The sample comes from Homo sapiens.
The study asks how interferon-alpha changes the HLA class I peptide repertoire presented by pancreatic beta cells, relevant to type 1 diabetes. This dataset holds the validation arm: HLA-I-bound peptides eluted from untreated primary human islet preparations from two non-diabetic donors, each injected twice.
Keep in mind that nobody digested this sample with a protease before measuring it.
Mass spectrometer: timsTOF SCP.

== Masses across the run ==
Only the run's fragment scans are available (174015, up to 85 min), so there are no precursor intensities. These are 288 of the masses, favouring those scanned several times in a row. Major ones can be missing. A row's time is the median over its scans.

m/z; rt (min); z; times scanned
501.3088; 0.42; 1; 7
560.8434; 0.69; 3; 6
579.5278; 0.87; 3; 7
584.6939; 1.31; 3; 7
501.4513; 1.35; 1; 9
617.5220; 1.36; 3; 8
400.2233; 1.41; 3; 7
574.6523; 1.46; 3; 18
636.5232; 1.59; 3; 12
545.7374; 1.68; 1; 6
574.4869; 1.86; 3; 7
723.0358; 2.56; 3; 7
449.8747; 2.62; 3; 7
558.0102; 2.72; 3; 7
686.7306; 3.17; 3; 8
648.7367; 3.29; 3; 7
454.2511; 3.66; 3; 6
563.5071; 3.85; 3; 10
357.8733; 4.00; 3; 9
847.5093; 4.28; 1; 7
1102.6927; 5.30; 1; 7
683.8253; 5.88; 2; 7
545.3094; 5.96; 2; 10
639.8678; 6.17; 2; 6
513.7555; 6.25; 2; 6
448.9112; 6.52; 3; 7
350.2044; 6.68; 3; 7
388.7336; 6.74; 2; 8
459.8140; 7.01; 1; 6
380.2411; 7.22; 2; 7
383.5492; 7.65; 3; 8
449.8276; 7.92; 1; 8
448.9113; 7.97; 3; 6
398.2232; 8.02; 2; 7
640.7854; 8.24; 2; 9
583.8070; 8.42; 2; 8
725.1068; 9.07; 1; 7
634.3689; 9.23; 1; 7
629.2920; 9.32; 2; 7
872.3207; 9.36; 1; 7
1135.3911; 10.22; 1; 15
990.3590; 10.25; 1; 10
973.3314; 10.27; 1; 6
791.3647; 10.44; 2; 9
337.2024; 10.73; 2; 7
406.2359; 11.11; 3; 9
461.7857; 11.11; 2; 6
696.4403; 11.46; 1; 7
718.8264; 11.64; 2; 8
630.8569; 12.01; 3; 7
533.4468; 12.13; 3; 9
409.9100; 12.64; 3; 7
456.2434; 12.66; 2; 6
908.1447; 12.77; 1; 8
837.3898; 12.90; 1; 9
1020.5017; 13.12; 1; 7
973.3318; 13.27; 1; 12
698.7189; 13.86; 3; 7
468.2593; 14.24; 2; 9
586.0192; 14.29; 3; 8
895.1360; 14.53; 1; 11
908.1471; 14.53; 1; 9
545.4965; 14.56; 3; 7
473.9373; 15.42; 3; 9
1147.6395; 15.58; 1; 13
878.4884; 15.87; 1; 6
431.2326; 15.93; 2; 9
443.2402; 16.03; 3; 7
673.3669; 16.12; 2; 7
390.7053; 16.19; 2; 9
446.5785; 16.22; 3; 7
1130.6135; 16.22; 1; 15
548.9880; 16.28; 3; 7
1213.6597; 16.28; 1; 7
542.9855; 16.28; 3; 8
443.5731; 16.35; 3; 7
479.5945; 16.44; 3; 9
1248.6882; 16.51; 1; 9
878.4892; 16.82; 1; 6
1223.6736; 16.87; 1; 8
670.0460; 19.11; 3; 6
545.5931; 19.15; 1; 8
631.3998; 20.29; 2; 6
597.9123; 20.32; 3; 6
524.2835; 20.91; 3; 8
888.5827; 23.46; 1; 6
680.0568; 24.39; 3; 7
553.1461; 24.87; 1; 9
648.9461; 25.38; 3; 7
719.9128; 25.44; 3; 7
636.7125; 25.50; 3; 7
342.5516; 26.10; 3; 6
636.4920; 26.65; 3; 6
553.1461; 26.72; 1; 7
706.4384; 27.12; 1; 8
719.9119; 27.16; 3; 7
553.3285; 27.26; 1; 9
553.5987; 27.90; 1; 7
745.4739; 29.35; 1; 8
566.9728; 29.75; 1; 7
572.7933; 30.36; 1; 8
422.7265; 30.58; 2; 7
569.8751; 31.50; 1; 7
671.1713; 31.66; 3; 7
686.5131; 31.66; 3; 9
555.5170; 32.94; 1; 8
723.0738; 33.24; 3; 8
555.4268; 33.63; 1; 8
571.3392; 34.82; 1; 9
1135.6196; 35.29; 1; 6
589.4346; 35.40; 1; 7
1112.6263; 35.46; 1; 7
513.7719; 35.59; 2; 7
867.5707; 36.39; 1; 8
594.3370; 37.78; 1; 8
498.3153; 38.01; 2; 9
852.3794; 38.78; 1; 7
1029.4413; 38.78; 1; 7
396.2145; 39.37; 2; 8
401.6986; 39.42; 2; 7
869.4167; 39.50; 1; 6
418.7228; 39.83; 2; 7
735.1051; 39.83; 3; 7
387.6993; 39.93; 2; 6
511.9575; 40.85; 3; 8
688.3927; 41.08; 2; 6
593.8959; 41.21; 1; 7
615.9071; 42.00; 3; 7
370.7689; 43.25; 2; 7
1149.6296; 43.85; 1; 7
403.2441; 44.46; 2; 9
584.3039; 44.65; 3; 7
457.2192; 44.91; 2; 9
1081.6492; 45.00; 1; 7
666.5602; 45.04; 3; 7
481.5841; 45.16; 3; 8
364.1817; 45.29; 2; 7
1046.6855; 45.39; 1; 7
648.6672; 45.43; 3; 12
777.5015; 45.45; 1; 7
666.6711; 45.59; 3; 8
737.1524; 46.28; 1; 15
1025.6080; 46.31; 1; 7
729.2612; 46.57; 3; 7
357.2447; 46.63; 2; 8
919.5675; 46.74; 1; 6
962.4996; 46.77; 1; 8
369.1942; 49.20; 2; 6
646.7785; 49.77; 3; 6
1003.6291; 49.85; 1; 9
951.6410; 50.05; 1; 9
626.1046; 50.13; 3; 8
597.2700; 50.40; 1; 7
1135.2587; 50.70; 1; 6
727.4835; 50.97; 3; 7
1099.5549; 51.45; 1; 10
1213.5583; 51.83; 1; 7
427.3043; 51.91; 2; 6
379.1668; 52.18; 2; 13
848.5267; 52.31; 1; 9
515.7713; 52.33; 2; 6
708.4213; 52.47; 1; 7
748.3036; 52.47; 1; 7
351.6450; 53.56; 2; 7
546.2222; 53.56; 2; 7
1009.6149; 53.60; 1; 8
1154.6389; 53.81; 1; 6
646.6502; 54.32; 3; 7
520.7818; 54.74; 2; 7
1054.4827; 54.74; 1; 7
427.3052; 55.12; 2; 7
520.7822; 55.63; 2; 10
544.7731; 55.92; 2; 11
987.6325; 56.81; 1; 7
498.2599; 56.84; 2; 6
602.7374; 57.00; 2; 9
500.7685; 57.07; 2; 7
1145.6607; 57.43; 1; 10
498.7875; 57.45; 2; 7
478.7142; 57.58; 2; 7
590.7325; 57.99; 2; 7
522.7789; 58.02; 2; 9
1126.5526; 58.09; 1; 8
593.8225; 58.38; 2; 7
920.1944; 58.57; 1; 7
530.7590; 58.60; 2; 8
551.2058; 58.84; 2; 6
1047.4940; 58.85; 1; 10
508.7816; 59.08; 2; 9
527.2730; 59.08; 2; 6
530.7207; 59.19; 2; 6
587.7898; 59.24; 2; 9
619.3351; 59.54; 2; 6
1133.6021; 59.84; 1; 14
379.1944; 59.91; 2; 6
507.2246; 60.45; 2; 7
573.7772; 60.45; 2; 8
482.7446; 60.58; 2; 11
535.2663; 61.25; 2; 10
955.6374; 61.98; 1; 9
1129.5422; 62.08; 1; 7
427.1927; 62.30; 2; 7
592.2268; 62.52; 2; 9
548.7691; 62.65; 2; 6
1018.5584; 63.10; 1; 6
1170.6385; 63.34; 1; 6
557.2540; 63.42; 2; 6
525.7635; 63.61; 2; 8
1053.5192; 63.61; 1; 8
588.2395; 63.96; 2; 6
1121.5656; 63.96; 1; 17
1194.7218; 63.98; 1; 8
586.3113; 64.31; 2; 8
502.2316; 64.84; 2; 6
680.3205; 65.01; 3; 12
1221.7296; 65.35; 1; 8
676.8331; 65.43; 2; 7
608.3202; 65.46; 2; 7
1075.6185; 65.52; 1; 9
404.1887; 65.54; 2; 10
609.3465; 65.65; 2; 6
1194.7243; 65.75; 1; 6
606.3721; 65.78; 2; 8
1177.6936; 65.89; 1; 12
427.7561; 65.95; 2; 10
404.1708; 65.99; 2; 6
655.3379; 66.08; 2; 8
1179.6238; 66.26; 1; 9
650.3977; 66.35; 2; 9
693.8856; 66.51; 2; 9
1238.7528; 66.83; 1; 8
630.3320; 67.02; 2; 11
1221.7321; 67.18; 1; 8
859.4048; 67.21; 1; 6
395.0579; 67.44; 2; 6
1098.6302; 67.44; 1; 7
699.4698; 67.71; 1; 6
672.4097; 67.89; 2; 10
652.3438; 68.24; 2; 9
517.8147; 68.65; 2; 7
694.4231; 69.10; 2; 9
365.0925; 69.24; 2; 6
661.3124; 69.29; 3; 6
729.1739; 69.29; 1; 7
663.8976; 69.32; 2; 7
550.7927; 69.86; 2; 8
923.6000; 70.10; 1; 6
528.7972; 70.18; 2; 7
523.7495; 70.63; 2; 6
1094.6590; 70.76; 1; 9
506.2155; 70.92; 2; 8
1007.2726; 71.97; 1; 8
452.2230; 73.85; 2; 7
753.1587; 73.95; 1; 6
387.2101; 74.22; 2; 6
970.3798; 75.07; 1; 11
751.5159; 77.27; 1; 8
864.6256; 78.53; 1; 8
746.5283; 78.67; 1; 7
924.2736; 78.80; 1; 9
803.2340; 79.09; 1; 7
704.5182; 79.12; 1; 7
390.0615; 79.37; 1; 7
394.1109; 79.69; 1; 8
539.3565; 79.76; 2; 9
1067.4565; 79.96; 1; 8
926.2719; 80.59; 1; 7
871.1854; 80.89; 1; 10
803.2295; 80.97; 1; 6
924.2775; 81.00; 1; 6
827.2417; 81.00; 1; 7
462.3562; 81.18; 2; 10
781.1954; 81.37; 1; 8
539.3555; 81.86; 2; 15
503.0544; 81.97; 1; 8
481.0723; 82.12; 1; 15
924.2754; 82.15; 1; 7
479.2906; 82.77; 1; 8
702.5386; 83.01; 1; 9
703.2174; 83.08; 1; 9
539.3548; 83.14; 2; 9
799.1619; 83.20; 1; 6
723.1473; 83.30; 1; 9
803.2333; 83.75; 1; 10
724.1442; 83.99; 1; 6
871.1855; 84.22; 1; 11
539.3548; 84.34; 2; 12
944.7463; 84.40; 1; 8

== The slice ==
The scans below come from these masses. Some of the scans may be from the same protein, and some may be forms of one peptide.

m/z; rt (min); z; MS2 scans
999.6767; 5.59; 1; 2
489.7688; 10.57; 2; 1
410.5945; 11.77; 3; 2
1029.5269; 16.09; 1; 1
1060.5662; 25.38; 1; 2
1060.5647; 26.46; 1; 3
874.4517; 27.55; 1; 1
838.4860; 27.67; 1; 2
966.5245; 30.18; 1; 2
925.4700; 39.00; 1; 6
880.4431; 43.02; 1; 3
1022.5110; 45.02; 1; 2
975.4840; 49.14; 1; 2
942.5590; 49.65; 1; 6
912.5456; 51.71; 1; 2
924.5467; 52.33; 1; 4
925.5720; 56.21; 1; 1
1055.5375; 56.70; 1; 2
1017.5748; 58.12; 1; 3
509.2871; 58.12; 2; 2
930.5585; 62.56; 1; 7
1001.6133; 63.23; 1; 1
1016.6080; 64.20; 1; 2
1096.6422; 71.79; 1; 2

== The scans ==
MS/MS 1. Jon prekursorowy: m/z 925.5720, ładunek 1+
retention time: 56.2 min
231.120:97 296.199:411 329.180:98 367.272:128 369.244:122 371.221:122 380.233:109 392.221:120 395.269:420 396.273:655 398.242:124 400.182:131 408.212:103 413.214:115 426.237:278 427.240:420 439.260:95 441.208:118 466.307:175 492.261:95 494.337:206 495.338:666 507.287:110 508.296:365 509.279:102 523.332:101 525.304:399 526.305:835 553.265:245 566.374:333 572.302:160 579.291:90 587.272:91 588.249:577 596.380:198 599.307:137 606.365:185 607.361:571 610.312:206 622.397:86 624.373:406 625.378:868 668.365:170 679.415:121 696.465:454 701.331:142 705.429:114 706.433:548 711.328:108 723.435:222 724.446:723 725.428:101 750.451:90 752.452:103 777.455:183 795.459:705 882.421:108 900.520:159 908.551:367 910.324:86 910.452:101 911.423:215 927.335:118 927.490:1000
Explained peaks:
  296.199 int. PVV
  369.244 int. VVVA
  395.269 int. PVVV
  398.242 a4
  426.237 b4
  494.337 int. PVVVV
  507.287 b5-H2O
  525.304 b5
  596.380 a6
  606.365 b6-H2O
  624.373 b6
  696.465 y7
  705.429 b7-H2O
  723.435 b7
  777.455 b8-NH3
  908.551 prec-NH3
Peptide candidates: {"TQPVVVVAI": 0.99}
Source protein: Guanylate-binding protein 7 (GBP7, Q8N8V2) (or a close relative)

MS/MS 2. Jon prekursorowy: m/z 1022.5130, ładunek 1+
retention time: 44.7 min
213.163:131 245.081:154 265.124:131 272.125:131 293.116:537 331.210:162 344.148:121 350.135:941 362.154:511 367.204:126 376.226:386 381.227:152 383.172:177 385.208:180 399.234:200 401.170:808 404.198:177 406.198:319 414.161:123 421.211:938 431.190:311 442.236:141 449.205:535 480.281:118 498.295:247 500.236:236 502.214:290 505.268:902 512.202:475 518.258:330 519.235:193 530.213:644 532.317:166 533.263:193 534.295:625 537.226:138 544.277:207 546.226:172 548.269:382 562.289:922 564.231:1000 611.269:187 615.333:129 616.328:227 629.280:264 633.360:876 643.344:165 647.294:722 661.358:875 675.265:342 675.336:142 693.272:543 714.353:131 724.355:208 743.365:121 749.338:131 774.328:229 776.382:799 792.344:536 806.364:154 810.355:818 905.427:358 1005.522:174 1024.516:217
Explained peaks:
  213.163 b2
  272.125 int. GVD
  344.148 y3-H2O
  350.135 int. YEG
  362.154 y3
  376.226 b3
  401.170 int. EGVD
  406.198 int. LYE
  449.205 int. YEGV
  500.236 y5-H2O
  505.268 b4
  518.258 y5
  534.295 a5
  544.277 b5-H2O
  562.289 b5
  629.280 y6-H2O
  633.360 a6
  643.344 b6-H2O
  647.294 y6
  661.358 b6
  776.382 b7
  792.344 y7-H2O
  810.355 y7
  905.427 b8
Peptide candidates: {"VLYEGVDEV": 0.99}
Source protein: Probable maltase-glucoamylase 2 (MGAM2, Q2M2H8)

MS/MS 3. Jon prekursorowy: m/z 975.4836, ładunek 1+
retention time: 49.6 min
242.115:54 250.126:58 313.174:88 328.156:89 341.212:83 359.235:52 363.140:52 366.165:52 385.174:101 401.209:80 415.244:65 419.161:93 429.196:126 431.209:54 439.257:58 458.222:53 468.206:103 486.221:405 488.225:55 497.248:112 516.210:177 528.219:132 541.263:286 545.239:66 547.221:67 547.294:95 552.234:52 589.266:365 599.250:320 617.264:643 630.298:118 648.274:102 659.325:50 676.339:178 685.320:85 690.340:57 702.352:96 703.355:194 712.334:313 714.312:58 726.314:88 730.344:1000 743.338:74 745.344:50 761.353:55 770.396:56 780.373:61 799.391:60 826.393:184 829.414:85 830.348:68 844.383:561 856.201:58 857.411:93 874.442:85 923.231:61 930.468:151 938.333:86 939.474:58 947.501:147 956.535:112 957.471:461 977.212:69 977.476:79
Explained peaks:
  328.156 int. PTE
  359.235 y3
  385.174 int. PTEG
  401.209 a4
  419.161 int. TEGM
  429.196 b4
  458.222 a5
  468.206 b5-H2O
  486.221 b5
  516.210 int. PTEGM
  547.294 y5
  589.266 a6
  599.250 b6-H2O
  617.264 b6
  659.325 y6-NH3
  676.339 y6
  702.352 a7
  712.334 b7-H2O
  730.344 b7
  826.393 b8-H2O
  844.383 b8
  857.411 y8-NH3
  874.442 y8
  957.471 prec-H2O
Peptide candidates: {"TPTEGMINL": 0.99}
Source protein: Probable maltase-glucoamylase 2 (MGAM2, Q2M2H8)

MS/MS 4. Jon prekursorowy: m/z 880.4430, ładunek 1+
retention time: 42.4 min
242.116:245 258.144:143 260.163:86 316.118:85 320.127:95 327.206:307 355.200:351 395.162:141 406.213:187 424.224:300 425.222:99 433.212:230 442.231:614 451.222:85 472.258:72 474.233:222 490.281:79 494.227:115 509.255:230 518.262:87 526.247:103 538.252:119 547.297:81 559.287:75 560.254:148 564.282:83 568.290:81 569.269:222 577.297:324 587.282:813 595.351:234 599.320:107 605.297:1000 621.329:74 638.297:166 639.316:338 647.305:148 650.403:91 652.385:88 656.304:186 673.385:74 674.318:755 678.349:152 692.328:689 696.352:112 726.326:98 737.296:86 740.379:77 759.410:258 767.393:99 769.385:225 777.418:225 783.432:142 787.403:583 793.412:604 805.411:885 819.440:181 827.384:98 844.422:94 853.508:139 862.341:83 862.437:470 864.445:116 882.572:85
Explained peaks:
  242.116 b3
  258.144 y3-H2O
  327.206 a4
  355.200 b4
  424.224 b5-H2O
  425.222 b5-H2O M+1
  442.231 b5
  451.222 int. LSYS
  518.262 int. PGLSY
  526.247 y5
  577.297 a6
  587.282 b6-H2O
  605.297 b6
  621.329 y6-H2O
  674.318 b7-H2O
  678.349 y7-H2O
  692.328 b7
  696.352 y7
  777.418 a8
  787.403 b8-H2O
  793.412 y8
  805.411 b8
  862.437 prec-H2O
Peptide candidates: {"SPGLSYSLG": 0.99}
Source protein: Keratin, type II cytoskeletal 8 (KRT8, P05787) (or a close relative)

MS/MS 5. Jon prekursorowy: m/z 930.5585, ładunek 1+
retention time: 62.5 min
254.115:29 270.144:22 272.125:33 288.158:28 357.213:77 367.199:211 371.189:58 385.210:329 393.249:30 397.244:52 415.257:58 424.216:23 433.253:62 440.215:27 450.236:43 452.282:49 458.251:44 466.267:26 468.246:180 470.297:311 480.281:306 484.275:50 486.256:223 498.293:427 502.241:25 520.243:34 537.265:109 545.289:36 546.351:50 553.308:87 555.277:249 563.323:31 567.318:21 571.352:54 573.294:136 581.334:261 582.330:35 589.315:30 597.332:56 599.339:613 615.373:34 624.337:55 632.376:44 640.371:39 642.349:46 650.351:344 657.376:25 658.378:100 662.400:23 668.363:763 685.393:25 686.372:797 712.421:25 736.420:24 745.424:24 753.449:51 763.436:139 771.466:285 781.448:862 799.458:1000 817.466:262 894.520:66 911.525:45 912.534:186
Explained peaks:
  254.115 int. PSS-H2O
  270.144 int. SSI-H2O
  272.125 int. PSS
  288.158 int. SSI
  357.213 a4
  367.199 b4-H2O
  385.210 b4
  415.257 y4-H2O
  470.297 a5
  480.281 b5-H2O
  486.256 int. PSSIT
  498.293 b5
  546.351 y5
  571.352 a6
  573.294 int. PSSITS
  581.334 b6-H2O
  582.330 b6-H2O M+1
  599.339 b6
  615.373 y6-H2O
  658.378 a7
  668.363 b7-H2O
  686.372 b7
  771.466 a8
  781.448 b8-H2O
  799.458 b8
  817.466 y8
  912.534 prec-H2O
Peptide candidates: {"IPSSITSIL": 0.99}
Source protein: Probable maltase-glucoamylase 2 (MGAM2, Q2M2H8)

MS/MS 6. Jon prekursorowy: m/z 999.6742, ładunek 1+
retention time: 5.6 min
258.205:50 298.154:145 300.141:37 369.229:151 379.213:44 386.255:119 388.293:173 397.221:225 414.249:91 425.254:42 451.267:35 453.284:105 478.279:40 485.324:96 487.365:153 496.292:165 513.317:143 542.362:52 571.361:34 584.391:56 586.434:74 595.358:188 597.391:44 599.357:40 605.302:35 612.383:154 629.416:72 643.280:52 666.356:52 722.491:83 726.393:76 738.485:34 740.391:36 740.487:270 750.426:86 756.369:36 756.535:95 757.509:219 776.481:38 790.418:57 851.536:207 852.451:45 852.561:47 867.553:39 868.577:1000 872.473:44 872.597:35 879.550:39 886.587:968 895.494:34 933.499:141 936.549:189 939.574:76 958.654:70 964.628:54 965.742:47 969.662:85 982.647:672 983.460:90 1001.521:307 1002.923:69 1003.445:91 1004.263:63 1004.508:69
Explained peaks:
  386.255 a4
  388.293 y3
  397.221 b4-NH3
  414.249 b4
  485.324 a5
  487.365 y4
  496.292 b5-NH3
  513.317 b5
  584.391 a6
  586.434 y5
  595.358 b6-NH3
  612.383 b6
  740.487 b7
  756.535 y7
  851.536 b8-NH3
  868.577 b8
  982.647 prec-NH3
Peptide candidates: {"SRAVVVKKI": 0.99}
Source protein: Keratin, type II cytoskeletal 8 (KRT8, P05787) (or a close relative)

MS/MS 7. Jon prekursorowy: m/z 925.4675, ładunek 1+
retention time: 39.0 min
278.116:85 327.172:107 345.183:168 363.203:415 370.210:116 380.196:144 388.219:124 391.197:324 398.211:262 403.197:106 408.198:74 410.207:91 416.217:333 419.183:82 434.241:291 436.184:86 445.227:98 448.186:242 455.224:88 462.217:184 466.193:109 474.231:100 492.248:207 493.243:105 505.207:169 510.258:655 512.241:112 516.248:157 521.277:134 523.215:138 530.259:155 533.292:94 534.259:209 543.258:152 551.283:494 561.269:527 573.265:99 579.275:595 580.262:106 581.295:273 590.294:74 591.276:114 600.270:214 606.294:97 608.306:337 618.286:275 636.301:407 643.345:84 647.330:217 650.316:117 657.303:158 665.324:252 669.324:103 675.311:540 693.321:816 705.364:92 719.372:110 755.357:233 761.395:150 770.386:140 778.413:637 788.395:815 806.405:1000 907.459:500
Explained peaks:
  278.116 int. YGG
  345.183 b4
  388.219 a5
  391.197 int. YGGL
  398.211 b5-H2O
  416.217 b5
  492.248 y5-H2O
  493.243 y5-H2O M+1
  510.258 y5
  551.283 a6
  561.269 b6-H2O
  579.275 b6
  581.295 y6
  608.306 a7
  618.286 b7-H2O
  636.301 b7
  650.316 y7-H2O
  665.324 a8
  675.311 b8-H2O
  693.321 b8
  755.357 y8
  778.413 a9
  788.395 b9-H2O
  806.405 b9
  907.459 prec-H2O
Peptide candidates: {"GLSSAYGGLT": 0.99}
Source protein: Keratin, type II cytoskeletal 8 (KRT8, P05787) (or a close relative)

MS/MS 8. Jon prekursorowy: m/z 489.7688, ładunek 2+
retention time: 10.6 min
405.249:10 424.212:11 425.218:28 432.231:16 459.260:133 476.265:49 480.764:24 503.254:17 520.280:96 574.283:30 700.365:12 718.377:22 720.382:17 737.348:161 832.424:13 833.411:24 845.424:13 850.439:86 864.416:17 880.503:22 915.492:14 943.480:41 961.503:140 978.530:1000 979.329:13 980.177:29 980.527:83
Explained peaks:
  405.249 b3
  459.260 y4
  480.764 prec-H2O^2
  503.254 b4-NH3
  520.280 b4
  574.283 y5
  700.365 b6-H2O
  718.377 b6
  737.348 y6
  832.424 b7
  833.411 y7-NH3
  850.439 y7
  978.530 prec
Peptide candidates: {"KIYDPTNK": 0.99}
Source protein: Probable maltase-glucoamylase 2 (MGAM2, Q2M2H8)

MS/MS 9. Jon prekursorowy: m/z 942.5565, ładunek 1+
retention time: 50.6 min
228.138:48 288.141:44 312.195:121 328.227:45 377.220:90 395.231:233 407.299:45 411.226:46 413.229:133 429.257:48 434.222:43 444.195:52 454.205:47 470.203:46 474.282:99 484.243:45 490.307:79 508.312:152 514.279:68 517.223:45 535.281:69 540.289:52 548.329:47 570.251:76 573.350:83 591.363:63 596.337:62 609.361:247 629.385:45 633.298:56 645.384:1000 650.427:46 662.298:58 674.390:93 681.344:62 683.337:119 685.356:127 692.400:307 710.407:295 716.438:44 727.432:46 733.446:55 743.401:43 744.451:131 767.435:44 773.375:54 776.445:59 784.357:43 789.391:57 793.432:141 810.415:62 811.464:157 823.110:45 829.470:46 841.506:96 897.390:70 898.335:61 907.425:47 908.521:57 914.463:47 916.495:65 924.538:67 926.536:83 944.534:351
Explained peaks:
  312.195 int. PIT
  377.220 b4-H2O
  395.231 b4
  490.307 b5-H2O
  508.312 b5
  548.329 y5
  609.361 b6
  645.384 y6
  692.400 b7-H2O
  710.407 b7
  744.451 y7
  811.464 b8
  841.506 y8
  924.538 prec-H2O
Peptide candidates: {"TPVPITTTL": 0.99}
Source protein: Probable maltase-glucoamylase 2 (MGAM2, Q2M2H8)

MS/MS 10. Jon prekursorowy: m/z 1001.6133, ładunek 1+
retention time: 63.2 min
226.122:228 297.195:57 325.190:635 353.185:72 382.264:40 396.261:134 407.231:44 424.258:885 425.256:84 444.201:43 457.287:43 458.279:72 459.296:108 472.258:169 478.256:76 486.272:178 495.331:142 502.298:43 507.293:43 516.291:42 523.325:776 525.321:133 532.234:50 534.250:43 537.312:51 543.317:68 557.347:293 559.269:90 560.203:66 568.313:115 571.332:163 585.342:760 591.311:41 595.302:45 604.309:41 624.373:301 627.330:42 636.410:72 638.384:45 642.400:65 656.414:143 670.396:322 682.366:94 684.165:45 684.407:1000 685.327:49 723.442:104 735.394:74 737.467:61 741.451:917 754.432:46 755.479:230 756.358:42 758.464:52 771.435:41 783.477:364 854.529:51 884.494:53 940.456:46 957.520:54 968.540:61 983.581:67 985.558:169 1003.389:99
Explained peaks:
  325.190 int. PQV
  424.258 int. PQVV
  425.256 int. PQVV M+1
  458.279 a4
  486.272 b4
  523.325 int. PQVVV
  557.347 a5
  568.313 b5-NH3
  585.342 b5
  624.373 int. PQVVVT
  656.414 a6
  684.407 b6
  723.442 y7-H2O
  741.451 y7
  755.479 a7
  783.477 b7
  854.529 y8
  983.581 prec-H2O
Peptide candidates: {"FLPQVVVTV": 0.99}
Source protein: Autophagy-related protein 2 homolog A (ATG2A, Q2TAZ0)

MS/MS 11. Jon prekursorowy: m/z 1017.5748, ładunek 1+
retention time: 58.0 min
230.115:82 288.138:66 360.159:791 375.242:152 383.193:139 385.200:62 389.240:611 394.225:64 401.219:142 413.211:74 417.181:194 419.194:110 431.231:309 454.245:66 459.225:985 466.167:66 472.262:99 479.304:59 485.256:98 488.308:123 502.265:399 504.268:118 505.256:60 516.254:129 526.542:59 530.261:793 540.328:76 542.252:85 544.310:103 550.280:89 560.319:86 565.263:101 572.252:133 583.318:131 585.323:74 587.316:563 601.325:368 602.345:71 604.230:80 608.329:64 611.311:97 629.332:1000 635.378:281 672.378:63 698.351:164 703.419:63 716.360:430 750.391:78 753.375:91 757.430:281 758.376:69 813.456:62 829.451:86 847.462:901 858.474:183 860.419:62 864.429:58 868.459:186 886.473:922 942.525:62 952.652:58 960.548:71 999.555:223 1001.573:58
Explained peaks:
  360.159 int. PDF
  375.242 int. FVK
  383.193 b4
  389.240 y3
  459.225 int. PDFV
  488.308 y4
  502.265 a5
  530.261 b5
  587.316 int. PDFVK
  611.311 b6-H2O
  629.332 b6
  635.378 y5
  716.360 int. PDFVKE
  757.430 b7
  829.451 y7-H2O
  847.462 y7
  858.474 a8
  868.459 b8-H2O
  886.473 b8
  942.525 y8-H2O
  960.548 y8
  999.555 prec-H2O
Peptide candidates: {"GLPDFVKEL": 0.99}
Source protein: Probable maltase-glucoamylase 2 (MGAM2, Q2M2H8)

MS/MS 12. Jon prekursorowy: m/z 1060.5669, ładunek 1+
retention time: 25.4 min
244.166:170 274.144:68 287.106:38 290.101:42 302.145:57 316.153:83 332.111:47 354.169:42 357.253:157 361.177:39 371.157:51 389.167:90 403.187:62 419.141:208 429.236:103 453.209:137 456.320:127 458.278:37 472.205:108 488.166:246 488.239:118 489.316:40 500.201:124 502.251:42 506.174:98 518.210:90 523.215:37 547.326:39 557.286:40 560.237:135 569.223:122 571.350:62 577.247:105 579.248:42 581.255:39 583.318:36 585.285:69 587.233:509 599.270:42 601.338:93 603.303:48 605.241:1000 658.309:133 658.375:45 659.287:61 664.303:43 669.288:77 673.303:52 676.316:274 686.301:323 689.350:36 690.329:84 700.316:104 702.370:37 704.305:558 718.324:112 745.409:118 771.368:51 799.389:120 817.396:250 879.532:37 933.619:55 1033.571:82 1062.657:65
Explained peaks:
  244.166 y2
  290.101 int. SSD
  316.153 b3
  357.253 y3
  389.167 int. SSDV
  403.187 b4
  419.141 int. ESSD
  456.320 y4
  472.205 b5-H2O
  571.350 y5
  577.247 a6
  587.233 b6-H2O
  605.241 b6
  658.375 y6
  676.316 a7
  686.301 b7-H2O
  704.305 b7
  745.409 y7
  799.389 b8-H2O
  817.396 b8
Peptide candidates: {"VSESSDVLPK": 0.99}
Source protein: Keratin, type II cytoskeletal 8 (KRT8, P05787) (or a close relative)

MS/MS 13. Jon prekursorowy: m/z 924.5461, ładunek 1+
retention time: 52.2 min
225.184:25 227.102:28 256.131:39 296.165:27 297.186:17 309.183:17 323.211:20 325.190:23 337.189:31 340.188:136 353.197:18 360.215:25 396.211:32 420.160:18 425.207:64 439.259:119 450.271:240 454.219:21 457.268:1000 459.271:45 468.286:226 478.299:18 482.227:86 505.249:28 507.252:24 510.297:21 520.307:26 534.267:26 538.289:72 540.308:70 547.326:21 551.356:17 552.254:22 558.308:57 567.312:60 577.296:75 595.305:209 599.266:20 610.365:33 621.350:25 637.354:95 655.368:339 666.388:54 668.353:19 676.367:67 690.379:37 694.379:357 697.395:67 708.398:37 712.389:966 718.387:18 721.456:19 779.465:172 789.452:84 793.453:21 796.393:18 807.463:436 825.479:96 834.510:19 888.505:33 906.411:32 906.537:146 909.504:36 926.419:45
Explained peaks:
  227.102 int. PE
  256.131 int. GPT
  296.165 int. PTP
  340.188 int. PEL
  360.215 y3
  425.207 int. PTPE
  439.259 y4-H2O
  450.271 b5-H2O
  457.268 y4
  468.286 b5
  538.289 int. PTPEL
  540.308 y5-H2O
  547.326 b6-H2O
  558.308 y5
  637.354 y6-H2O
  655.368 y6
  666.388 a7
  676.367 b7-H2O
  694.379 b7
  712.389 y7
  779.465 a8
  789.452 b8-H2O
  807.463 b8
  825.479 y8
  906.537 prec-H2O
Peptide candidates: {"VLGPTPELV": 0.99}
Source protein: Probable maltase-glucoamylase 2 (MGAM2, Q2M2H8)

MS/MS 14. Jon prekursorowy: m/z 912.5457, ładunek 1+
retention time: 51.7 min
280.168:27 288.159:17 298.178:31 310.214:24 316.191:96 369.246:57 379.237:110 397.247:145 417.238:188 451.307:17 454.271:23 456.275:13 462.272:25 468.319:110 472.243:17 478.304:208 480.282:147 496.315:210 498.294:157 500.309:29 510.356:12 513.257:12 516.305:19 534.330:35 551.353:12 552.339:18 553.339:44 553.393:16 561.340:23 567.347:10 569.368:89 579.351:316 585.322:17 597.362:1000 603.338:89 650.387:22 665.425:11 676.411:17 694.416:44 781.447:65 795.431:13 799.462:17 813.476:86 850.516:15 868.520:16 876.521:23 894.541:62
Explained peaks:
  288.159 int. SVT
  298.178 y3-H2O
  310.214 b3
  316.191 y3
  369.246 a4
  379.237 b4-H2O
  397.247 b4
  417.238 y4
  468.319 a5
  478.304 b5-H2O
  496.315 b5
  498.294 y5-H2O
  516.305 y5
  569.368 a6
  579.351 b6-H2O
  585.322 y6-H2O
  597.362 b6
  603.338 y6
  676.411 b7-H2O
  694.416 b7
  781.447 b8
  813.476 y8
  894.541 prec-H2O
Peptide candidates: {"VPISVTPSL": 0.99}
Source protein: Probable maltase-glucoamylase 2 (MGAM2, Q2M2H8)

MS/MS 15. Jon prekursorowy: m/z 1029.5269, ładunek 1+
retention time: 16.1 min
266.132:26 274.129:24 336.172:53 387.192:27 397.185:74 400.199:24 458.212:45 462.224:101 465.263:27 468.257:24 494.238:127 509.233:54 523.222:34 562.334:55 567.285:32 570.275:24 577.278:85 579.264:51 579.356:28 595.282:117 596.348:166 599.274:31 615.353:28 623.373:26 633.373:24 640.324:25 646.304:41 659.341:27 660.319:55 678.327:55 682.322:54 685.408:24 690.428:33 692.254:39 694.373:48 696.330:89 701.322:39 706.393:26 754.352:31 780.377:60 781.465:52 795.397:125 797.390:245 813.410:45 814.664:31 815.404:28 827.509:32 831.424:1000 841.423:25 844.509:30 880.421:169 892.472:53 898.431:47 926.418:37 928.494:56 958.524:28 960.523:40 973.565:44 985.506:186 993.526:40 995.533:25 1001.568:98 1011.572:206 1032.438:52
Explained peaks:
  336.172 b3
  397.185 int. HSAT
  494.238 b5
  567.285 a6
  577.278 b6-H2O
  595.282 b6
  678.327 b7-H2O
  694.373 y7
  696.330 b7
  797.390 b8
  813.410 y8-H2O
  831.424 y8
  880.421 b9-H2O
  898.431 b9
  928.494 y9
Peptide candidates: {"TPHSATTTTL": 0.99}
Source protein: Probable maltase-glucoamylase 2 (MGAM2, Q2M2H8)

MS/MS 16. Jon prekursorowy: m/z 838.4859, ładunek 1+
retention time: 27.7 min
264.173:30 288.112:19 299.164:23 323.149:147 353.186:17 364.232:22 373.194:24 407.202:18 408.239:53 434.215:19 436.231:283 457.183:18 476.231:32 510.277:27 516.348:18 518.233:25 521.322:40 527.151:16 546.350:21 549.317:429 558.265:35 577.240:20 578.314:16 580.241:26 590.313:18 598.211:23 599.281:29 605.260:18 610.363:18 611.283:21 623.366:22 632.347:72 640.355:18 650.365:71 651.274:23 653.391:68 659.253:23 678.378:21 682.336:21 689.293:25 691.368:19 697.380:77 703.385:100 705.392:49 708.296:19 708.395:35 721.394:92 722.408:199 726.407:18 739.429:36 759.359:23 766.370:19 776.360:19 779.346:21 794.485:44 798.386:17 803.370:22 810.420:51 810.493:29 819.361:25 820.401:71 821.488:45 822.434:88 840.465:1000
Explained peaks:
  323.149 b3
  364.232 int. HLI
  408.239 a4
  436.231 b4
  516.348 y5
  521.322 a5
  549.317 b5
  632.347 b6-H2O
  650.365 b6
  653.391 y6
  703.385 b7-H2O
  721.394 b7
Peptide candidates: {"GQHLITAV": 0.95}
Source protein: Alanyl-tRNA editing protein Aarsd1 (AARSD1, Q9BTE6)

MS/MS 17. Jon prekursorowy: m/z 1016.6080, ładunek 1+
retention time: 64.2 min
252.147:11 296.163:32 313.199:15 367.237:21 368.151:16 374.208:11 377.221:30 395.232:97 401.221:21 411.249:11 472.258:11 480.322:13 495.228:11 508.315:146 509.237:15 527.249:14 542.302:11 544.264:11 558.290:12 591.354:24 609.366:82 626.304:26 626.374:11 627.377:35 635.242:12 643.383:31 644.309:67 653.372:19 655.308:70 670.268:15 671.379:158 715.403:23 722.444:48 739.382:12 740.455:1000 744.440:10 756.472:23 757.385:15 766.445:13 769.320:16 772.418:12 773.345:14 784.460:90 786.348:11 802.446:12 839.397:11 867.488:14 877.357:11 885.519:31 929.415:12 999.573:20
Explained peaks:
  296.163 int. PPT
  374.208 b3
  395.232 int. PPTV
  508.315 int. PPTVI
  609.366 int. PPTVIT
  643.383 a6
  653.372 b6-H2O
  671.379 b6
  722.444 y7-H2O
  740.455 y7
  756.472 a7
  766.445 b7-H2O
  784.460 b7
  867.488 b8-H2O
  885.519 b8
  999.573 prec-NH3
Peptide candidates: {"YLPPTVITI": 0.99}
Source protein: Autophagy-related protein 2 homolog A (ATG2A, Q2TAZ0)

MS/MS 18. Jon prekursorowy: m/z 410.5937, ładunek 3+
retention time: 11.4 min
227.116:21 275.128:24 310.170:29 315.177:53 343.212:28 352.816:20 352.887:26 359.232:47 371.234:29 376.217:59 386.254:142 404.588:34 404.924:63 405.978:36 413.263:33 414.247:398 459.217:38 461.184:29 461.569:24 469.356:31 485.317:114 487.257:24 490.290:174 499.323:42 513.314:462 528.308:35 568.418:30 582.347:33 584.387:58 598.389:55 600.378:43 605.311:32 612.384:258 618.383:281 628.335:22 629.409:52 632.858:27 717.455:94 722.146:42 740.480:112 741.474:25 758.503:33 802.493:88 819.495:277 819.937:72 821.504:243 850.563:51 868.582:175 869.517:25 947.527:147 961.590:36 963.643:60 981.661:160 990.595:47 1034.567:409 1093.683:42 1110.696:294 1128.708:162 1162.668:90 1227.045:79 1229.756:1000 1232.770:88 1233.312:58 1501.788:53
Against scan 6, this peptide measures about 230.09 Da heavier. Recurring here: that scan's b4, b5, b6, b7 and b8. Shifted by that mass: that scan's y3 to 618.383 (y5 here), y4 to 717.455 (y6 here).
Explained peaks:
  227.116 b2-NH3
  315.177 b3
  359.232 y6^2
  371.234 int. KIE
  386.254 a4
  404.588 prec-H2O^3
  404.924 prec-NH3^3
  414.247 b4
  469.356 int. VKKI
  485.317 a5
  490.290 y4
  499.323 int. KKIE
  513.314 b5
  584.387 a6
  600.378 y5-H2O
  612.384 b6
  618.383 y5
  717.455 y6
  740.480 b7
  741.474 b7 M+1
  850.563 b8-H2O
  868.582 b8
  963.643 b9-H2O
  981.661 b9
  1093.683 b10-NH3
  1110.696 b10
  1229.756 prec
Peptide candidates: {"SRAVVVKKIET": 0.99}
Source protein: Keratin, type II cytoskeletal 8 (KRT8, P05787) (or a close relative)

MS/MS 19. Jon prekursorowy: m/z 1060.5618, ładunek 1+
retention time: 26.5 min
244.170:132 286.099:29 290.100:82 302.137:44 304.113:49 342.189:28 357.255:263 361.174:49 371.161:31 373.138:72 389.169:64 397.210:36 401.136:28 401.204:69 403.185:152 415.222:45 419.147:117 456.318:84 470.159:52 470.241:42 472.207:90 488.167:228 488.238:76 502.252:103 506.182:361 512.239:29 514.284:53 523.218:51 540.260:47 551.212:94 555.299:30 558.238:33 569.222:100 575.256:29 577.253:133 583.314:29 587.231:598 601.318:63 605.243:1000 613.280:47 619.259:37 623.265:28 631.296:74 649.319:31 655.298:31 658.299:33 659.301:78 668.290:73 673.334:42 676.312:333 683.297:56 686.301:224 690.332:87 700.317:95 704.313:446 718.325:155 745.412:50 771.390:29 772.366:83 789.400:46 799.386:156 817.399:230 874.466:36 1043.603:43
The same precursor as scan 12. Shared peaks include scan 12's b4, b6, b7, b8, y2, y3, y4 and y7.
Explained peaks:
  244.170 y2
  290.100 int. SSD
  302.137 int. SDV
  304.113 int. SES
  357.255 y3
  389.169 int. SSDV
  403.185 b4
  415.222 int. SDVL
  419.147 int. ESSD
  456.318 y4
  472.207 b5-H2O
  577.253 a6
  587.231 b6-H2O
  605.243 b6
  676.312 a7
  686.301 b7-H2O
  704.313 b7
  745.412 y7
  789.400 a8
  799.386 b8-H2O
  817.399 b8
  874.466 y8
Peptide candidates: {"VSESSDVLPK": 0.99}
Source protein: Keratin, type II cytoskeletal 8 (KRT8, P05787) (or a close relative)

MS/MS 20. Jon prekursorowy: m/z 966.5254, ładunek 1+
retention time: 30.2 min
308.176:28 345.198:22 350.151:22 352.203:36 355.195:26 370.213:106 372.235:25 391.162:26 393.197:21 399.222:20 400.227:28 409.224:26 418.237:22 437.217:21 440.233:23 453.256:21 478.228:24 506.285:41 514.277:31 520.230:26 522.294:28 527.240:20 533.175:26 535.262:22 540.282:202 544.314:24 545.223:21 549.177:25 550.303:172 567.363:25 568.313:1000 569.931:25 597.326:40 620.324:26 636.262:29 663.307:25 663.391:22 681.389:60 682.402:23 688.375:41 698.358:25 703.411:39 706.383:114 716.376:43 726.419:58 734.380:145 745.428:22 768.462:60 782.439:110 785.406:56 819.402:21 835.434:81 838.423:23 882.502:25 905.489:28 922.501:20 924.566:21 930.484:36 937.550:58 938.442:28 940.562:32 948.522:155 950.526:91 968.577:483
Explained peaks:
  352.203 y3-H2O
  370.213 y3
  399.222 b4
  437.217 int. PTHT
  453.256 y4-H2O
  550.303 y5-H2O
  568.313 y5
  597.326 b6
  663.391 y6-H2O
  681.389 y6
  682.402 y6 M+1
  706.383 a7
  716.376 b7-H2O
  734.380 b7
  782.439 y7
  835.434 b8
  948.522 prec-H2O
Peptide candidates: {"SPTIPTHTL": 0.99}
Source protein: Probable maltase-glucoamylase 2 (MGAM2, Q2M2H8)

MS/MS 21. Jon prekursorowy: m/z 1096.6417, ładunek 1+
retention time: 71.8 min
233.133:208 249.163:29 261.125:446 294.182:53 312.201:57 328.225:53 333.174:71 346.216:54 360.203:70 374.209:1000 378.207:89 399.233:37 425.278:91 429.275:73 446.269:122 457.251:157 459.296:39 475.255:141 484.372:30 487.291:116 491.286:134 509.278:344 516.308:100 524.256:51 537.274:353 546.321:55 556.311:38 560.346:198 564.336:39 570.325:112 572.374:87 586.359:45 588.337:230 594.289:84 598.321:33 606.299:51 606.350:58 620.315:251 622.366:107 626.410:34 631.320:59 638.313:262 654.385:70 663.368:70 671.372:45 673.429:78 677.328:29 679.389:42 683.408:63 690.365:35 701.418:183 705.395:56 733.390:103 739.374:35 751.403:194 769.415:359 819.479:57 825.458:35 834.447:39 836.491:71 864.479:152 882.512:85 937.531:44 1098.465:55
Explained peaks:
  328.225 b3
  374.209 int. LPY
  378.207 y3-H2O
  425.278 b4
  487.291 int. LLPY
  491.286 y4-H2O
  509.278 y4
  537.274 int. PYLY
  560.346 a5
  570.325 b5-H2O
  588.337 b5
  638.313 int. PYLYT
  673.429 a6
  683.408 b6-H2O
  701.418 b6
  751.403 y6-H2O
  769.415 y6
  836.491 a7
  864.479 b7
  882.512 y7
Peptide candidates: {"TLLPYLYTL": 0.90, "LTPYLIYIT": 0.10}
Another sequence also explains some of the peaks.
Source protein: Probable maltase-glucoamylase 2 (MGAM2, Q2M2H8) (or a close relative)

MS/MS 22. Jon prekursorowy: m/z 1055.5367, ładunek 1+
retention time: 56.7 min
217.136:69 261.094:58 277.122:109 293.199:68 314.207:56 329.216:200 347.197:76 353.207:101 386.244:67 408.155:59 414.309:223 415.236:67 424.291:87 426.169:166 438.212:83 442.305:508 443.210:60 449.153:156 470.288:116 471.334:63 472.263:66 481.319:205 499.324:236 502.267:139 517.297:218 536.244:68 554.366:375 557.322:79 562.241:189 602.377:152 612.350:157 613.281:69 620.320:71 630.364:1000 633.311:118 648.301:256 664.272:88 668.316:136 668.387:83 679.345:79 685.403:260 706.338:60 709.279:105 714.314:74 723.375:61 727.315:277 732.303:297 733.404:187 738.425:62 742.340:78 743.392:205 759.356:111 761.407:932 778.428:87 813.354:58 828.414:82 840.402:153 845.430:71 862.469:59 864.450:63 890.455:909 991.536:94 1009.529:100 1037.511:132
Explained peaks:
  261.094 int. ME
  277.122 y2-H2O
  314.207 int. SII
  329.216 b3
  408.155 y3-H2O
  414.309 a4
  415.236 int. IIGM
  424.291 b4-H2O
  426.169 y3
  442.305 b4
  449.153 int. GMME
  471.334 a5
  481.319 b5-H2O
  499.324 b5
  602.377 a6
  612.350 b6-H2O
  630.364 b6
  727.315 y6
  733.404 a7
  743.392 b7-H2O
  761.407 b7
  840.402 y7
  890.455 b8
  1037.511 prec-H2O
Peptide candidates: {"KSIIGMMEF": 0.99}
Source protein: Probable maltase-glucoamylase 2 (MGAM2, Q2M2H8) (or a close relative)

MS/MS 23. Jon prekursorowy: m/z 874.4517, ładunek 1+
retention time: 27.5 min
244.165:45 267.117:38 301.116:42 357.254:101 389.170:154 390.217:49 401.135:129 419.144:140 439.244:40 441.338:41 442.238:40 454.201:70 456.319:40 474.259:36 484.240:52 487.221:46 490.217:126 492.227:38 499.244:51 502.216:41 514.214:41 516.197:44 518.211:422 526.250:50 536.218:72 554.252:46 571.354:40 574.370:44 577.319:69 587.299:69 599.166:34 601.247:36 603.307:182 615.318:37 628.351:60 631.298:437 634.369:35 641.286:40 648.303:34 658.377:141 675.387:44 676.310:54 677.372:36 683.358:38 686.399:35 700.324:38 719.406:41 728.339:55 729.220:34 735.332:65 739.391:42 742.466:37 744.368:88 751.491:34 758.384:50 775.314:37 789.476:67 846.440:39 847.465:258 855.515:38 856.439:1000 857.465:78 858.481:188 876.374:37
Relative to scan 19, the neutral mass is about 186.11 Da lighter. The peaks in common include that scan's y2, y3 and y4. Moved by the same mass: that scan's b6 to 419.144 (b4 here), b7 to 518.211 (b5 here), b8 to 631.298 (b6 here).
Explained peaks:
  244.165 y2
  357.254 y3
  389.170 int. SSDV
  401.135 b4-H2O
  419.144 b4
  456.319 y4
  490.217 a5
  518.211 b5
  571.354 y5
  603.307 a6
  631.298 b6
  658.377 y6
  728.339 b7
  856.439 prec-H2O
Peptide candidates: {"ESSDVLPK": 0.99}
Source protein: Keratin, type II cytoskeletal 8 (KRT8, P05787) (or a close relative)

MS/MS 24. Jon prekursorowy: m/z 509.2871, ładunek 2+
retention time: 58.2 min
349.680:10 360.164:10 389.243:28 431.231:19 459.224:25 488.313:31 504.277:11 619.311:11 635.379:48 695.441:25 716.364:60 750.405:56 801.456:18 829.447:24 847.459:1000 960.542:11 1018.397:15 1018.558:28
Same neutral mass as scan 11, at another charge and at about the same time. The peaks in common include that scan's y3, y4, y5, y7 and y8.
Explained peaks:
  389.243 y3
  459.224 int. PDFV
  488.313 y4
  504.277 int. FVKE
  635.379 y5
  716.364 int. PDFVKE
  750.405 y6
  829.447 y7-H2O
  847.459 y7
  960.542 y8
Peptide candidates: {"GLPDFVKEL": 0.99}
Source protein: Probable maltase-glucoamylase 2 (MGAM2, Q2M2H8)

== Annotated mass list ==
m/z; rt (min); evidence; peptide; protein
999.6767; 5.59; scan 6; SRAVVVKKI; KRT8 (or a close relative)
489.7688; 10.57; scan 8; KIYDPTNK; MGAM2
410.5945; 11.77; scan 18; SRAVVVKKIET; KRT8 (or a close relative)
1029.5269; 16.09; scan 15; TPHSATTTTL; MGAM2
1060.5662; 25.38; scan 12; VSESSDVLPK; KRT8 (or a close relative)
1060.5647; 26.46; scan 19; VSESSDVLPK; KRT8 (or a close relative)
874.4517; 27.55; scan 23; ESSDVLPK; KRT8 (or a close relative)
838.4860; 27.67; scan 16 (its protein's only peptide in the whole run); GQHLITAV; AARSD1 (rests on one peptide)
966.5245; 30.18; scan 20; SPTIPTHTL; MGAM2
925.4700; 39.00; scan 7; GLSSAYGGLT; KRT8 (or a close relative)
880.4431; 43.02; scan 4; SPGLSYSLG; KRT8 (or a close relative)
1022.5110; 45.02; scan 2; VLYEGVDEV; MGAM2
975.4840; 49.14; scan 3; TPTEGMINL; MGAM2
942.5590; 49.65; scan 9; TPVPITTTL; MGAM2
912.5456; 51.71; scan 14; VPISVTPSL; MGAM2
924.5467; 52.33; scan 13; VLGPTPELV; MGAM2
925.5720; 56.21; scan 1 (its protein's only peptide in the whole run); TQPVVVVAI; GBP7 (or a close relative) (rests on one peptide)
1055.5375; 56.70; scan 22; KSIIGMMEF; MGAM2 (or a close relative)
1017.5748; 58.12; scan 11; GLPDFVKEL; MGAM2
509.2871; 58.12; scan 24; GLPDFVKEL; MGAM2
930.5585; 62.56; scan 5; IPSSITSIL; MGAM2
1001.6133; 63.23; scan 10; FLPQVVVTV; ATG2A
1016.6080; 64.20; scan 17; YLPPTVITI; ATG2A
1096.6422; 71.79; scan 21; TLLPYLYTL; MGAM2 (or a close relative)

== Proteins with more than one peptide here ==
- Scans 2, 3, 5, 8, 9, 11, 13, 14, 15, 20, 21, 22 and 24: 12 peptides of Probable maltase-glucoamylase 2 (MGAM2, Q2M2H8). These scans cover residues 246-254, 387-395, 667-675, 718-726, 1009-1016, 1173-1181, 1490-1498, 2016-2024, 2098-2106, 2296-2304, 2307-2315 and 2389-2398 of its 2515 residues. 2 of the peptides could also come from a close relative.
- Scans 4, 6, 7, 12, 18, 19 and 23: 6 peptides of Keratin, type II cytoskeletal 8 (KRT8, P05787). These scans cover residues 422-440, 458-468 and 474-483 of its 483 residues.
- Scans 10 and 17: 2 peptides of Autophagy-related protein 2 homolog A (ATG2A, Q2TAZ0). These scans cover residues 732-740 and 1103-1111 of its 1938 residues.